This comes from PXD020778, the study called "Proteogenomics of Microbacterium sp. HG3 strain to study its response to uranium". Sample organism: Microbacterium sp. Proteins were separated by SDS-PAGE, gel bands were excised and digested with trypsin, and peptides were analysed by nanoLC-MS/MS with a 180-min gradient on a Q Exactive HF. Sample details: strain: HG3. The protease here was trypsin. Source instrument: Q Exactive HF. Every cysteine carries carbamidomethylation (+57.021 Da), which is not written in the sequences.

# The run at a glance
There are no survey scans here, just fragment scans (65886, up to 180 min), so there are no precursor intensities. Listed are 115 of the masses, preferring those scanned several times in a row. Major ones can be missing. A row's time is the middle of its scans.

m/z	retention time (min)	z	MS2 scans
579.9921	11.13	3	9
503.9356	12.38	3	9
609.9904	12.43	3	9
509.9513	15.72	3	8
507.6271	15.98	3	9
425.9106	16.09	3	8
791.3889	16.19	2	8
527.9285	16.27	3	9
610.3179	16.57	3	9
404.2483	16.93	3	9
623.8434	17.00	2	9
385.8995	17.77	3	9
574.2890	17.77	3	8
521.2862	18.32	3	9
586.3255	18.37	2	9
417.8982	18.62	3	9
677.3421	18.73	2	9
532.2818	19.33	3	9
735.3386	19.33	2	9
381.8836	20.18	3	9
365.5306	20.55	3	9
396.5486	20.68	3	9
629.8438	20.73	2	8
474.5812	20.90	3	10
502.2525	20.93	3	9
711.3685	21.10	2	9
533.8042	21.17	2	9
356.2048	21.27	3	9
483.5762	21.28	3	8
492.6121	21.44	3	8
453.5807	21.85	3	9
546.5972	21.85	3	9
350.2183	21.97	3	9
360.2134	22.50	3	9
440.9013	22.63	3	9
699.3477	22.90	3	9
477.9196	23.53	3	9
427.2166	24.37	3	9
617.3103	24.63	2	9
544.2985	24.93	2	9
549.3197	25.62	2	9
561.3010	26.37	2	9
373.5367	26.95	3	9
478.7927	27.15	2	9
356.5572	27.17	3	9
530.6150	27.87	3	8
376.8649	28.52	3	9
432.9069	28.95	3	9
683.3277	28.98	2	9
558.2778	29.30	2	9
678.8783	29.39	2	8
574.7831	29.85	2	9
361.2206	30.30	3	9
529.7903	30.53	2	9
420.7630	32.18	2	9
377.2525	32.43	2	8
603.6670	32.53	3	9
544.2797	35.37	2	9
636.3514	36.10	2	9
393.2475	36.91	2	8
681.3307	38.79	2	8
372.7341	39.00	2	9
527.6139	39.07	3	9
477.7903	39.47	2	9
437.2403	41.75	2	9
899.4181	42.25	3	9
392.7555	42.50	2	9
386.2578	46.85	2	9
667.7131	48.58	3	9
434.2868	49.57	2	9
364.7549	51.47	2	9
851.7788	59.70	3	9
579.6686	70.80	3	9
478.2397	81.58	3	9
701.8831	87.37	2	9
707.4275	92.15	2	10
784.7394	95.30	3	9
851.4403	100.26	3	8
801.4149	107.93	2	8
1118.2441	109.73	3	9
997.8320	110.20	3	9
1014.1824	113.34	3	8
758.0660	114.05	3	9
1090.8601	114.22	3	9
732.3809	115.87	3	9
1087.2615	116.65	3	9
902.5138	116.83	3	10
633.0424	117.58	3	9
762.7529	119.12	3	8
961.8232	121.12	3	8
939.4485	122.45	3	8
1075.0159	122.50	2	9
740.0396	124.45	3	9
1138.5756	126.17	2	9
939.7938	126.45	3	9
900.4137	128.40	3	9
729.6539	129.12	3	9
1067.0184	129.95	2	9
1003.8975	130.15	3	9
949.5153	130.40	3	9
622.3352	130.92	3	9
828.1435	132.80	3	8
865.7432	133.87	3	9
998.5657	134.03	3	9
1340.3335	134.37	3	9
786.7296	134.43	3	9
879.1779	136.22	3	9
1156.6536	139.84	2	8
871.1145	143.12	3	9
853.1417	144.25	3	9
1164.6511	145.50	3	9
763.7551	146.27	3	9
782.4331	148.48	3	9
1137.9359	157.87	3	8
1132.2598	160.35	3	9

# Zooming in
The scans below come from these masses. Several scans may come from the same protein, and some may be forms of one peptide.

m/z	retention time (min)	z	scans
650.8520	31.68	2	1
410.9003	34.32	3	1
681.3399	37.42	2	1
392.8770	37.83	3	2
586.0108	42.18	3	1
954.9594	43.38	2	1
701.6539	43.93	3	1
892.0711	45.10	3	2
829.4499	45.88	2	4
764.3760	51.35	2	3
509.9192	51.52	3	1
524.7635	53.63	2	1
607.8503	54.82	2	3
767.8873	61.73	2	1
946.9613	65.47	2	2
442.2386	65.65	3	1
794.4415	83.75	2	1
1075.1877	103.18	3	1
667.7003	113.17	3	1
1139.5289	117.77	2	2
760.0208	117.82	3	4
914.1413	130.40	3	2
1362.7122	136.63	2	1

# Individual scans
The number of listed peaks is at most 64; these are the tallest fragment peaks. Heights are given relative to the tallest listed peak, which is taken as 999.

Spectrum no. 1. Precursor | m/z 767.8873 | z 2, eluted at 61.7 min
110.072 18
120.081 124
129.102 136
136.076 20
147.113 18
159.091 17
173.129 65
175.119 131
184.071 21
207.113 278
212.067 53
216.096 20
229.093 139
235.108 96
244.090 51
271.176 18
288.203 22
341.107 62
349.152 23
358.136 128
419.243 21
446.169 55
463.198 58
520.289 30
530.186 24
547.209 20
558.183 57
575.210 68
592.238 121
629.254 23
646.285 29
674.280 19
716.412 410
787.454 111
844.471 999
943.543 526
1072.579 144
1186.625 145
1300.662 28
Top candidate: SFNNEVGAPVTMLR - 0.99
Peak identities:
mz,ion
175.12,y1+
288.20,y2+
419.24,y3+
520.29,y4+
716.41,y6+
787.45,y7+
844.47,y8+
943.54,y9+
1072.58,y10+
1186.63,y11+
1300.66,y12+
235.11,b2+
349.15,b3+
463.20,b4+
592.24,b5+
271.18,y2-NH3+
446.17,b4-NH3+
575.21,b5-NH3+
674.28,b6-NH3+
207.11,a2+
216.10,int NE-CO
229.09,int NN
244.09,int NE
358.14,int NNE
120.08,immonium F

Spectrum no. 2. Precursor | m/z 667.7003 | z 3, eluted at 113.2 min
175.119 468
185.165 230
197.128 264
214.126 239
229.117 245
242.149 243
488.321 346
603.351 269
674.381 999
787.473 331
Top candidate: AAVETLTALDTQLADLVTR - 0.90
Peak identities:
mz,ion
175.12,y1+
488.32,y4+
603.35,y5+
674.38,y6+
787.47,y7+
242.15,b3+
229.12,int VE

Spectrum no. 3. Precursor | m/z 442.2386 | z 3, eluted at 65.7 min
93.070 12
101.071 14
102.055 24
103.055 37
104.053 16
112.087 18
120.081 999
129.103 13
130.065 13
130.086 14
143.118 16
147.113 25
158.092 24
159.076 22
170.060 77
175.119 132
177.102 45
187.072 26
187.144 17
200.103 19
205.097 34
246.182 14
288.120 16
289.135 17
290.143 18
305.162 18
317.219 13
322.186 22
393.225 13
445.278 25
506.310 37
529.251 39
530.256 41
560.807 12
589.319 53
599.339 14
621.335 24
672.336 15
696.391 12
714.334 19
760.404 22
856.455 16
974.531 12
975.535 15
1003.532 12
Top candidate: FGETIRDALFR - 0.99
Peak identities:
mz,ion
175.12,y1+
322.19,y2+
506.31,y4+
621.34,y5+
560.81,y9++
589.32,y10++
205.10,b2+
1003.53,b9+
158.09,y1-NH3+
305.16,y2-NH3+
760.40,y6-NH3+
974.53,y8-NH3+
530.26,b5-H2O+
177.10,a2+
159.08,int GE-CO
187.07,int GE
288.12,int GET
102.06,immonium E
112.09,immonium R-NH3
120.08,immonium F

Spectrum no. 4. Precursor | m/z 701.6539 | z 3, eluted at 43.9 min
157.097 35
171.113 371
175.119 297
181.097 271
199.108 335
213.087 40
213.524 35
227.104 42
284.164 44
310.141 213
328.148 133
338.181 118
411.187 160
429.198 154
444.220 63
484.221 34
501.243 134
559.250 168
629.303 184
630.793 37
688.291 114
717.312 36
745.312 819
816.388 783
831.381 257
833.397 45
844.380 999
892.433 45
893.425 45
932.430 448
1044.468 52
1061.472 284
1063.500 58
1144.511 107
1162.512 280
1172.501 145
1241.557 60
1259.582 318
Top candidate: TRADDEGVPTETMAQYYR - 0.99
Peak identities:
mz,ion
175.12,y1+
338.18,y2+
501.24,y3+
629.30,y4+
831.38,y6+
932.43,y7+
1061.47,y8+
1162.51,y9+
1259.58,y10+
444.22,b4+
559.25,b5+
688.29,b6+
745.31,b7+
844.38,b8+
484.22,y3-NH3+
1144.51,y9-H2O+
1241.56,y10-H2O+
717.31,a7+
816.39,a8+
157.10,int GV
171.11,int PT-CO
181.10,int PT-H2O
199.11,int PT
310.14,int PTE-H2O
328.15,int PTE
429.20,int PTET

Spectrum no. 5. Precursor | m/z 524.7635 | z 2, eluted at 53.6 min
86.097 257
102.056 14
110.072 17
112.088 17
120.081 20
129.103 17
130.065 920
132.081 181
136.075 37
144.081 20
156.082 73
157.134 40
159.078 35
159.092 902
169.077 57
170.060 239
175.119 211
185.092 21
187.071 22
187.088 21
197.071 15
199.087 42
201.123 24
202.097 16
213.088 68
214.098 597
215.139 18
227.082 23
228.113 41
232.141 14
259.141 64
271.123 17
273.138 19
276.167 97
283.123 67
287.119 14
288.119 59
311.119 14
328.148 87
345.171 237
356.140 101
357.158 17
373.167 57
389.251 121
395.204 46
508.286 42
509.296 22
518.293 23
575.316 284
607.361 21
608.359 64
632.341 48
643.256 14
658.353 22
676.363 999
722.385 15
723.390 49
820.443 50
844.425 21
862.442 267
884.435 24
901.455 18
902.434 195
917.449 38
Top candidate: WWTGEITR - 0.99
Peak identities:
mz,ion
175.12,y1+
276.17,y2+
389.25,y3+
518.29,y4+
575.32,y5+
676.36,y6+
862.44,y7+
373.17,b2+
259.14,y2-NH3+
658.35,y6-H2O+
844.43,y7-H2O+
345.17,a2+
159.08,int TG
187.07,int GE
215.14,int IT
288.12,int TGE
86.10,immonium L/I
102.06,immonium E
112.09,immonium R-NH3
159.09,immonium W
Probable co-eluting peptide: LDPDVLYGR, charge 2, m/z 524.28; its peaks: y2+ 232.14, y3+ 395.20, y4+ 508.29, y5+ 607.36, y6+ 722.39

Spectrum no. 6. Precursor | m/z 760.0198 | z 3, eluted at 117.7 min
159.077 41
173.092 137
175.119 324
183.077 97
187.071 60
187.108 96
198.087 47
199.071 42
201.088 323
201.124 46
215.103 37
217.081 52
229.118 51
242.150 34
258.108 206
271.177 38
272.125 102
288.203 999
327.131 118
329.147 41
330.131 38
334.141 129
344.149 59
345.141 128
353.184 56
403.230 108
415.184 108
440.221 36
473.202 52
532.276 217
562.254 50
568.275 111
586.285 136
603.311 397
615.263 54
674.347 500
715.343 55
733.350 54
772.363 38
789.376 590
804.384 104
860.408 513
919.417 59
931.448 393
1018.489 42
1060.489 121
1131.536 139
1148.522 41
Top candidate: GASEQLFADVEAEAADAAEDLR - 0.99
Peak identities:
mz,ion
175.12,y1+
288.20,y2+
403.23,y3+
532.28,y4+
603.31,y5+
674.35,y6+
789.38,y7+
860.41,y8+
931.45,y9+
1060.49,y10+
1131.54,y11+
345.14,b4+
473.20,b5+
586.29,b6+
733.35,b7+
804.38,b8+
919.42,b9+
1018.49,b10+
271.18,y2-NH3+
198.09,b3-H2O+
327.13,b4-H2O+
568.28,b6-H2O+
715.34,b7-H2O+
159.08,int AS
173.09,int EA-CO
183.08,int EA-H2O
187.07,int AD
187.11,int DV-CO
199.07,int SE-H2O
201.09,int EA
201.12,int VE-CO
215.10,int DV
217.08,int SE
229.12,int VE
242.15,int QL
258.11,int EQ
272.13,int AEA
329.15,int AADA
330.13,int EAE
334.14,int FAD
415.18,int ADVE

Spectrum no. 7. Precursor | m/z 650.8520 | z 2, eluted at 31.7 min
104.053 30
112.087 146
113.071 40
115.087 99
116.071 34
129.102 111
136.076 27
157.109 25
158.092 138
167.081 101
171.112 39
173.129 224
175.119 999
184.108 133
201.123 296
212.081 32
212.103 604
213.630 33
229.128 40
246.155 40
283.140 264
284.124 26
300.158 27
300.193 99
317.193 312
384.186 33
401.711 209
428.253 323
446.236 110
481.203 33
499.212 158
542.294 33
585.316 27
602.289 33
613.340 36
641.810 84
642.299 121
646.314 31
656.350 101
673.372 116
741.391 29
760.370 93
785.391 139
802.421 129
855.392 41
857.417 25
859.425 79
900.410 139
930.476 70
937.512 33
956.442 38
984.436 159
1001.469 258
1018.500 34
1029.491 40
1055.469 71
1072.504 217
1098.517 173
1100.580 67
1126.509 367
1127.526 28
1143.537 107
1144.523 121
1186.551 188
Top candidate: SLVAAVM(+15.99)ANPPSK - 0.99
Peak identities:
mz,ion
428.25,y4+
542.29,y5+
613.34,y6+
760.37,y7+
859.43,y8+
930.48,y9+
1100.58,y11+
201.12,b2+
300.19,b3+
129.10,y1-H2O+
937.51,y10-CH4SO+
741.39,b8-H2O+
173.13,a2+
104.05,immonium M

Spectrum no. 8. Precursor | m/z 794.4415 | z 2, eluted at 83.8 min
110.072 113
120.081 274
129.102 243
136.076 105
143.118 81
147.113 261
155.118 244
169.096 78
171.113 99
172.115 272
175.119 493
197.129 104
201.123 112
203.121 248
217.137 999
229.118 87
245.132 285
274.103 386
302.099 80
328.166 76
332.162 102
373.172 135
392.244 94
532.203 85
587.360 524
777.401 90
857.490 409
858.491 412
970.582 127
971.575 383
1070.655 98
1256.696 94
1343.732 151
Top candidate: MISGEVLGNVPVMLK picked at isotope +1 - 0.90
Peak identities:
mz,ion
147.11,y1+
587.36,y5+
857.49,y8+
970.58,y9+
245.13,b2+
332.16,b3+
129.10,y1-H2O+
217.14,a2+
274.10,int SGE
328.17,int PVM
373.17,int SGEV
858.49,y8+ isotope

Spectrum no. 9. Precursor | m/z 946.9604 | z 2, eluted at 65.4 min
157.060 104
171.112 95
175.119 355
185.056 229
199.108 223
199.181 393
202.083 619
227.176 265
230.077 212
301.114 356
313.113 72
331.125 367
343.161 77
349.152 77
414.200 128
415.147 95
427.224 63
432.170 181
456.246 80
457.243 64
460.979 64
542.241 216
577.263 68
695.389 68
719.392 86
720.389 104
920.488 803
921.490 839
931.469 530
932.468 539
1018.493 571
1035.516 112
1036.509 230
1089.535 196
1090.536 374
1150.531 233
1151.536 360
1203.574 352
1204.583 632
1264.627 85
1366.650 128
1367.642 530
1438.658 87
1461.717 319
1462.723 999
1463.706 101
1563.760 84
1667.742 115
Top candidate: IINDAYNASPDSMAAALR - 0.99
Peak identities:
mz,ion
175.12,y1+
719.39,y7+
931.47,y9+
1018.49,y10+
1089.54,y11+
1203.57,y12+
1366.65,y13+
227.18,b2+
456.25,b4+
199.18,a2+
301.11,int NDA
343.16,int IND
349.15,int AYN
414.20,int INDA
932.47,y9+ isotope

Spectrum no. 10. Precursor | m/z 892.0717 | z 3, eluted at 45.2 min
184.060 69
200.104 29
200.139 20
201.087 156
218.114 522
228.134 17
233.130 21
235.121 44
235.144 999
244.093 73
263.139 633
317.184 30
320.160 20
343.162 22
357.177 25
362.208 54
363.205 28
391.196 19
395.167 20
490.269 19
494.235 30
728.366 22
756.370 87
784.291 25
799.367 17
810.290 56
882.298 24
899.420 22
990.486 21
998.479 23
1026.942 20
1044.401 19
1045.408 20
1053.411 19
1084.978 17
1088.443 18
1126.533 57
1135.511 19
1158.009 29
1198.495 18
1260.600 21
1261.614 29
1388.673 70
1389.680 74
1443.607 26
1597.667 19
Top candidate: unidentified

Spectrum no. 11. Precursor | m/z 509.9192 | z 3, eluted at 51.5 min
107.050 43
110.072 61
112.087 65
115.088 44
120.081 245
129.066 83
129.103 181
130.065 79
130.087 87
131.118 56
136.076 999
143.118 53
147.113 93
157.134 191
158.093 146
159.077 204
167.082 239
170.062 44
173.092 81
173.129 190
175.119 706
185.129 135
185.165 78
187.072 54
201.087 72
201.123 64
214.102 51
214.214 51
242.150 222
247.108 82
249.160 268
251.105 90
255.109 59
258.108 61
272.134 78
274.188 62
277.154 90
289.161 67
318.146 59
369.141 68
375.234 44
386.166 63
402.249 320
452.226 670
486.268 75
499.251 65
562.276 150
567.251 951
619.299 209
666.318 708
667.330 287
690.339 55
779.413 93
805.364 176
Top candidate: IQGAEYSLVDYNR - 0.99
Peak identities:
mz,ion
175.12,y1+
289.16,y2+
452.23,y3+
567.25,y4+
666.32,y5+
242.15,b2+
499.25,b5+
158.09,y1-NH3+
272.13,y2-NH3+
129.07,int GA
173.09,int AE-CO
173.13,int SL-CO
201.09,int AE
201.12,int SL
258.11,int GAE
386.17,int QGAE
112.09,immonium R-NH3
136.08,immonium Y

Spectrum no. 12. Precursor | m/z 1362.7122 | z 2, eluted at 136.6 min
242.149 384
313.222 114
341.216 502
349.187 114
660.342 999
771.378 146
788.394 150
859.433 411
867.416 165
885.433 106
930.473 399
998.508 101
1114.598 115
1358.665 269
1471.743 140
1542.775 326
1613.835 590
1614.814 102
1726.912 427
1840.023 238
Top candidate: GLAVVSDDGALIAAIDEALAAQPDVMAK - 0.99
Peak identities:
mz,ion
349.19,y3+
660.34,y6+
788.39,y7+
859.43,y8+
930.47,y9+
1114.60,y11+
1358.67,y13+
1471.74,y14+
1542.78,y15+
1613.84,y16+
1726.91,y17+
1840.02,y18+
242.15,b3+
341.22,b4+
885.43,b10+
998.51,b11+
771.38,y7-NH3+
867.42,b10-H2O+
313.22,a4+

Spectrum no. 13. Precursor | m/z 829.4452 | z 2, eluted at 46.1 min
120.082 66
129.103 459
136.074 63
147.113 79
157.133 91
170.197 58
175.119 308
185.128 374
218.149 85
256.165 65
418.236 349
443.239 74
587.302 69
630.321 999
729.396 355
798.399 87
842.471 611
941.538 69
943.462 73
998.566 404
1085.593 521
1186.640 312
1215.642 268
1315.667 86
Top candidate: LAASETSGVLVPDTAAR - 0.99
Peak identities:
mz,ion
175.12,y1+
418.24,y4+
630.32,y6+
729.40,y7+
842.47,y8+
941.54,y9+
998.57,y10+
1085.59,y11+
1186.64,y12+
1315.67,y13+
185.13,b2+
256.17,b3+
798.40,b9-H2O+
157.13,a2+

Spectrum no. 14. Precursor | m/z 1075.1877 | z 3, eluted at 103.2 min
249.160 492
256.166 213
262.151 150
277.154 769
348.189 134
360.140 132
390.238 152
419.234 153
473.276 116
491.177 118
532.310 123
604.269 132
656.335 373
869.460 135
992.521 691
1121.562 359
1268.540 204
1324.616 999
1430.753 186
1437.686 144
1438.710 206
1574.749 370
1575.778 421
Top candidate: LYLAAVGEGSWDSEAVHLPDQDAAFEYLR picked at isotope +1 - 0.90
Peak identities:
mz,ion
869.46,y7+
1324.62,y11+
1437.69,y12+
1574.75,y13+
277.15,b2+
390.24,b3+
532.31,b5+
249.16,a2+
256.17,int LAA
348.19,int YLA

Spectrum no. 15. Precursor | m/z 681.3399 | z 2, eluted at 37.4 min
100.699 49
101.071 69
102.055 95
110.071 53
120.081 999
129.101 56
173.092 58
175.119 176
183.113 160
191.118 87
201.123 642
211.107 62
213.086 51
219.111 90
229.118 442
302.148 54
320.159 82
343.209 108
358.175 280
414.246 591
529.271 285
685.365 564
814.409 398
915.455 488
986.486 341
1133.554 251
Top candidate: EVFATEGVDAPAR - 0.99
Peak identities:
mz,ion
175.12,y1+
343.21,y3+
414.25,y4+
529.27,y5+
685.37,y7+
814.41,y8+
915.46,y9+
986.49,y10+
1133.55,y11+
229.12,b2+
211.11,b2-H2O+
358.18,b3-H2O+
102.06,a1+
201.12,a2+
173.09,int AT
191.12,int FA-CO
219.11,int FA
302.15,int FAT-H2O
320.16,int FAT
120.08,immonium F

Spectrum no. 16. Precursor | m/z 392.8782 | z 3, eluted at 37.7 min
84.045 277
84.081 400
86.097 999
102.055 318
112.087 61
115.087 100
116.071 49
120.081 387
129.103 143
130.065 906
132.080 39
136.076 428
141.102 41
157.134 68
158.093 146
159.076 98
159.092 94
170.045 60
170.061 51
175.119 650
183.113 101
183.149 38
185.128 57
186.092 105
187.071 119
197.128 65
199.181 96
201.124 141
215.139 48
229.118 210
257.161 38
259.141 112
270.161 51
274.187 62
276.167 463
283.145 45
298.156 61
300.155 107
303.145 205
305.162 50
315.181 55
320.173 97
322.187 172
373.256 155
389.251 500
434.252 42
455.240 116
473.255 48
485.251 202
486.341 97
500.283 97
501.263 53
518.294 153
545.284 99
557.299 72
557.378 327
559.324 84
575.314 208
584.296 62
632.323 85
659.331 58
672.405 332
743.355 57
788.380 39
Against scan 5, this peptide measures about 128.10 Da heavier. Recurring here: scan 5's y1+, y2+, y3+, y4+ and y5+. Moved by the same mass: scan 5's b2+ to 501.26 (b3+ here).
Top candidate: KWWTGEITR - 0.99
Peak identities:
mz,ion
175.12,y1+
276.17,y2+
389.25,y3+
518.29,y4+
575.31,y5+
315.18,b2+
158.09,b2++
501.26,b3+
659.33,b5+
788.38,b6+
259.14,y2-NH3+
500.28,y4-H2O+
557.30,y5-H2O+
298.16,b2-NH3+
584.30,b4-H2O+
84.05,immonium E-H2O
84.08,immonium K-NH3
86.10,immonium L/I
102.06,immonium E
112.09,immonium R-NH3
159.09,immonium W
Probable co-eluting peptide: LDALVVR, charge 2, m/z 393.25; its peaks: b2+ 229.12, y2+ 274.19, b3+ 300.16, y3+ 373.26, y4+ 486.34, y5+ 557.38, y6+ 672.41

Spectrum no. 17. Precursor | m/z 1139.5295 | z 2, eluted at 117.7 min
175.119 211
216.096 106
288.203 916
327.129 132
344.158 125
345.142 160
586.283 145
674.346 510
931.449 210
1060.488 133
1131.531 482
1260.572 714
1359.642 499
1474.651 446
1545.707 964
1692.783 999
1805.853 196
Same neutral mass as scan 6, at another charge and at about the same time. Recurring here: that scan's b4+, b6+, y1+, y2+, y6+, y9+, y10+ and y11+.
Top candidate: GASEQLFADVEAEAADAAEDLR - 0.99
Peak identities:
mz,ion
175.12,y1+
288.20,y2+
674.35,y6+
931.45,y9+
1060.49,y10+
1131.53,y11+
1260.57,y12+
1359.64,y13+
1474.65,y14+
1545.71,y15+
1692.78,y16+
1805.85,y17+
216.10,b3+
345.14,b4+
586.28,b6+
327.13,b4-H2O+

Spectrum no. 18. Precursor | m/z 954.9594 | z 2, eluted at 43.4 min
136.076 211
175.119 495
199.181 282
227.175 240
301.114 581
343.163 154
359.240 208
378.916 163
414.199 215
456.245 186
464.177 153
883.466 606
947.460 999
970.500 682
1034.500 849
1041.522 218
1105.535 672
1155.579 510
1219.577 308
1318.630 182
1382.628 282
Relative to scan 9, the neutral mass is about 16.00 Da heavier. Recurring here: that scan's b2+, b4+ and y1+. Moved by the same mass: that scan's y9+ to 947.46, y10+ to 1034.50, y11+ to 1105.54, y12+ to 1219.58, y13+ to 1382.63.
Top candidate: IINDAYNASPDSM(+15.99)AAALR - 0.99
Peak identities:
mz,ion
175.12,y1+
359.24,y3+
947.46,y9+
1034.50,y10+
1105.54,y11+
1219.58,y12+
1382.63,y13+
227.18,b2+
456.25,b4+
883.47,y9-CH4SO+
970.50,y10-CH4SO+
1155.58,y12-CH4SO+
1318.63,y13-CH4SO+
199.18,a2+
301.11,int NDA
343.16,int IND
414.20,int INDA
464.18,int NDAY
136.08,immonium Y

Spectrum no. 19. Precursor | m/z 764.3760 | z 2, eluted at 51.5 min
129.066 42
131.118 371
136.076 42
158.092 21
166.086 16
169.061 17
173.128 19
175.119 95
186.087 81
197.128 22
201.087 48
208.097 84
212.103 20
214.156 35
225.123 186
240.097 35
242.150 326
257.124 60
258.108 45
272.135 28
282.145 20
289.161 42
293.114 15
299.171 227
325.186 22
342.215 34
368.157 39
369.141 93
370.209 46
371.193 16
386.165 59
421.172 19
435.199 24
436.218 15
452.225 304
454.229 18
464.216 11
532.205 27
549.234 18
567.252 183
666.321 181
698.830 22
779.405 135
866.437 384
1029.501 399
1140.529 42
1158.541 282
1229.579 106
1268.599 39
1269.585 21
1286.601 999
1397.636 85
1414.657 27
Same neutral mass as scan 11, at another charge and at about the same time. Recurring here: that scan's b2+, y1+, y2+, y3+, y4+ and y5+.
Top candidate: IQGAEYSLVDYNR - 0.99
Peak identities:
mz,ion
175.12,y1+
289.16,y2+
452.23,y3+
567.25,y4+
666.32,y5+
779.41,y6+
866.44,y7+
1029.50,y8+
1158.54,y9+
1229.58,y10+
1286.60,y11+
1414.66,y12+
242.15,b2+
299.17,b3+
370.21,b4+
158.09,y1-NH3+
272.14,y2-NH3+
435.20,y3-NH3+
1140.53,y9-H2O+
1268.60,y11-H2O+
1269.59,y11-NH3+
1397.64,y12-NH3+
698.83,y12-H2O++
225.12,b2-NH3+
282.15,b3-NH3+
214.16,a2+
342.22,a4+
129.07,int GA
186.09,int QG
201.09,int AE
240.10,int GAE-H2O
257.12,int QGA
258.11,int GAE
293.11,int EY
386.17,int QGAE
421.17,int GAEY
136.08,immonium Y

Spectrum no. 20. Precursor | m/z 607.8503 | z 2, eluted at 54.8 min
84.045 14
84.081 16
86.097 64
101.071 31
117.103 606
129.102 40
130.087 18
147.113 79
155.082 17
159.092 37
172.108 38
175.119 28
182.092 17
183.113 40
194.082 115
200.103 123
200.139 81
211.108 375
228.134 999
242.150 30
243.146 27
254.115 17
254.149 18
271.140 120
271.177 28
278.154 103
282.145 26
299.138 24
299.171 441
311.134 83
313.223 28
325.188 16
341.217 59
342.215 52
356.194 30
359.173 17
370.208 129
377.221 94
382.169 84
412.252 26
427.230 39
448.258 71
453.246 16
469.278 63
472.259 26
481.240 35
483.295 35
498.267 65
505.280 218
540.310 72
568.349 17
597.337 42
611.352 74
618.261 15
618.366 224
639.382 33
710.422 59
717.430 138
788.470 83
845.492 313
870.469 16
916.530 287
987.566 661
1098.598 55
Top candidate: VQAAGAVIGAVMK - 0.99
Peak identities:
mz,ion
147.11,y1+
278.15,y2+
377.22,y3+
448.26,y4+
505.28,y5+
618.37,y6+
717.43,y7+
788.47,y8+
845.49,y9+
916.53,y10+
987.57,y11+
228.13,b2+
299.17,b3+
370.21,b4+
427.23,b5+
498.27,b6+
597.34,b7+
710.42,b8+
129.10,y1-H2O+
130.09,y1-NH3+
1098.60,y12-NH3+
211.11,b2-NH3+
282.15,b3-NH3+
481.24,b6-NH3+
200.14,a2+
271.18,a3+
342.22,a4+
172.11,int QA-CO
200.10,int QA
242.15,int IGA
271.14,int QAA
341.22,int GAVI
359.17,int GAVM
84.05,immonium Q-NH3
84.08,immonium K-NH3
86.10,immonium L/I
101.07,immonium Q

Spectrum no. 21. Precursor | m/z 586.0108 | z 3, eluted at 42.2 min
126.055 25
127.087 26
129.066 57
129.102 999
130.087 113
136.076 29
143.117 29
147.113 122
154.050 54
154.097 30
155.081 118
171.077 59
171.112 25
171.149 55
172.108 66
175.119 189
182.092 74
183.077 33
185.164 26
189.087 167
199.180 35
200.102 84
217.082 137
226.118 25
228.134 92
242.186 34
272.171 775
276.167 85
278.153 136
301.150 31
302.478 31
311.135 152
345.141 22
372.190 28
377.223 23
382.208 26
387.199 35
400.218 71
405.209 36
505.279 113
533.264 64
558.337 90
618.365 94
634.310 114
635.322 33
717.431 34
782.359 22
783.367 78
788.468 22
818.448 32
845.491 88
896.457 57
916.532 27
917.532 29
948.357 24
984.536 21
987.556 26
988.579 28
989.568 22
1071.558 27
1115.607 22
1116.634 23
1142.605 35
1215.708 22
Compared with scan 20, this peptide measures about 541.32 Da heavier. The peaks in common include that scan's y3+, y5+, y6+, y7+, y8+, y9+, y10+ and y11+.
Top candidate: IKDGKVQAAGAVIGAVMK - 0.99
Peak identities:
mz,ion
147.11,y1+
278.15,y2+
377.22,y3+
505.28,y5+
618.37,y6+
717.43,y7+
788.47,y8+
845.49,y9+
916.53,y10+
987.56,y11+
242.19,b2+
129.10,y1-H2O+
130.09,y1-NH3+
917.53,y10+ isotope

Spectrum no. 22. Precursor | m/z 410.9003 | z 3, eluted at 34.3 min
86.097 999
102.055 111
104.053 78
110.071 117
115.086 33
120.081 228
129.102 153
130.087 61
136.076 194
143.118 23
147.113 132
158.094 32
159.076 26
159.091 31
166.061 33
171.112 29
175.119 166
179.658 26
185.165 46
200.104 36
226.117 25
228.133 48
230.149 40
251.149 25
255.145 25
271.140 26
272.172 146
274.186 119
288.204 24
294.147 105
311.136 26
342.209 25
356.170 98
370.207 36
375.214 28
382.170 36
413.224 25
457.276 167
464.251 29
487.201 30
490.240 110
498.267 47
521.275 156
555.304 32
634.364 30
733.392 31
Compared with scan 20, this peptide measures about 15.99 Da heavier. The peaks in common include scan 20's b2+, b4+, b6+ and y1+. Shifted by that mass: that scan's y2+ to 294.15, y4+ to 464.25, y5+ to 521.28, y6+ to 634.36.
Top candidate: VQAAGAVIGAVM(+15.99)K - 0.99
Peak identities:
mz,ion
147.11,y1+
294.15,y2+
464.25,y4+
521.28,y5+
634.36,y6+
228.13,b2+
370.21,b4+
498.27,b6+
129.10,y1-H2O+
130.09,y1-NH3+
230.15,y2-CH4SO+
457.28,y5-CH4SO+
143.12,int AV-CO
171.11,int AV
200.10,int QA
271.14,int QAA
86.10,immonium L/I
104.05,immonium M

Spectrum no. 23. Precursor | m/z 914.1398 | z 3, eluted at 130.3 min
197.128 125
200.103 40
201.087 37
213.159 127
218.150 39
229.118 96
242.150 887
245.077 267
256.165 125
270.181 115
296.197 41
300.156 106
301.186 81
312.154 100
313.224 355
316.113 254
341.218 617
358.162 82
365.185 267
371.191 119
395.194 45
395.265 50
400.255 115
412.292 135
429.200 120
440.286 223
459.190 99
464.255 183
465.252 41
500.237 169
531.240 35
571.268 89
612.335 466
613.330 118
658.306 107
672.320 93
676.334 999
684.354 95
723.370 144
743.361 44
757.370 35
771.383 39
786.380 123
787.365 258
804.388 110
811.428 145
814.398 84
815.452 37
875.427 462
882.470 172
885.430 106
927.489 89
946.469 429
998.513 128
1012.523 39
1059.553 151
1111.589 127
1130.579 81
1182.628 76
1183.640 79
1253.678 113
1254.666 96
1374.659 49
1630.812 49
Compared with scan 12, the neutral mass is about 15.99 Da heavier. Recurring here: scan 12's b3+, b4+, b10+ and b11+. Moved by the same mass: scan 12's y3+ to 365.19, y6+ to 676.33, y7+ to 804.39, y8+ to 875.43, y9+ to 946.47.
Top candidate: GLAVVSDDGALIAAIDEALAAQPDVM(+15.99)AK - 0.99
Peak identities:
mz,ion
218.15,y2+
365.19,y3+
464.26,y4+
676.33,y6+
804.39,y7+
875.43,y8+
946.47,y9+
1059.55,y10+
1130.58,y11+
1374.66,y13+
242.15,b3+
341.22,b4+
440.29,b5+
757.37,b8+
814.40,b9+
885.43,b10+
998.51,b11+
1111.59,b12+
1182.63,b13+
1253.68,b14+
301.19,y3-CH4SO+
400.26,y4-CH4SO+
612.34,y6-CH4SO+
786.38,y7-H2O+
787.37,y7-NH3+
811.43,y8-CH4SO+
882.47,y9-CH4SO+
771.38,y15-NH3++
313.22,a4+
412.29,a5+
200.10,int AQ
201.09,int EA
229.12,int ID
245.08,int DE
256.17,int IAA
270.18,int AVV
300.16,int AID
312.15,int PDV
316.11,int DEA
358.16,int IDE
371.19,int AAID
429.20,int AIDE
459.19,int PDVM(+15.99)
1183.64,b13+ isotope

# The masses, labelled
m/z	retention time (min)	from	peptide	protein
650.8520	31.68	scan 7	SLVAAVM(+15.99)ANPPSK	-
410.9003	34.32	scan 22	VQAAGAVIGAVM(+15.99)K	gatB
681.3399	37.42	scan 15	EVFATEGVDAPAR	-
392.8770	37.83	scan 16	KWWTGEITR	a variant or close relative of gatB
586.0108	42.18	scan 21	IKDGKVQAAGAVIGAVMK	gatB
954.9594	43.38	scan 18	IINDAYNASPDSM(+15.99)AAALR	murF
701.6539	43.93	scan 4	TRADDEGVPTETMAQYYR	-
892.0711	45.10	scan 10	unassigned	-
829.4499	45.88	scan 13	LAASETSGVLVPDTAAR	-
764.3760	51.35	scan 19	IQGAEYSLVDYNR	gatB
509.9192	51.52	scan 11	IQGAEYSLVDYNR	gatB
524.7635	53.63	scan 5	WWTGEITR	a variant or close relative of gatB
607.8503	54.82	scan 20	VQAAGAVIGAVMK	gatB
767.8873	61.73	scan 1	SFNNEVGAPVTMLR	murF
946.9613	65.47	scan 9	IINDAYNASPDSMAAALR	murF
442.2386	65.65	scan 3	FGETIRDALFR	-
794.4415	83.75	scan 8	MISGEVLGNVPVMLK picked at isotope +1	-
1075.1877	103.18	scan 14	LYLAAVGEGSWDSEAVHLPDQDAAFEYLR picked at isotope +1	murF
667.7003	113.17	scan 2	AAVETLTALDTQLADLVTR	-
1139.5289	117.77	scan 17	GASEQLFADVEAEAADAAEDLR	-
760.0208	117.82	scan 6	GASEQLFADVEAEAADAAEDLR	-
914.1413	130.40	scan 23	GLAVVSDDGALIAAIDEALAAQPDVM(+15.99)AK	gatB
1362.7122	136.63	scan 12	GLAVVSDDGALIAAIDEALAAQPDVMAK	gatB

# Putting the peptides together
- Scans 1, 9, 14 and 18: 3 peptides of UDP-N-acetylmuramoyl-tripeptide--D-alanyl-D-alanine ligase (murF, A0A4Y4B7I4, Microbacterium maritypicum). These scans cover residues 144-157, 339-356 and 411-439 of its 470 residues.
- Scans 5, 11, 12, 16, 19, 20, 21, 22 and 23: 6 peptides of Aspartyl/glutamyl-tRNA(Asn/Gln) amidotransferase subunit B (gatB, A0A4Y4B2E5, Microbacterium maritypicum) or of its close relatives.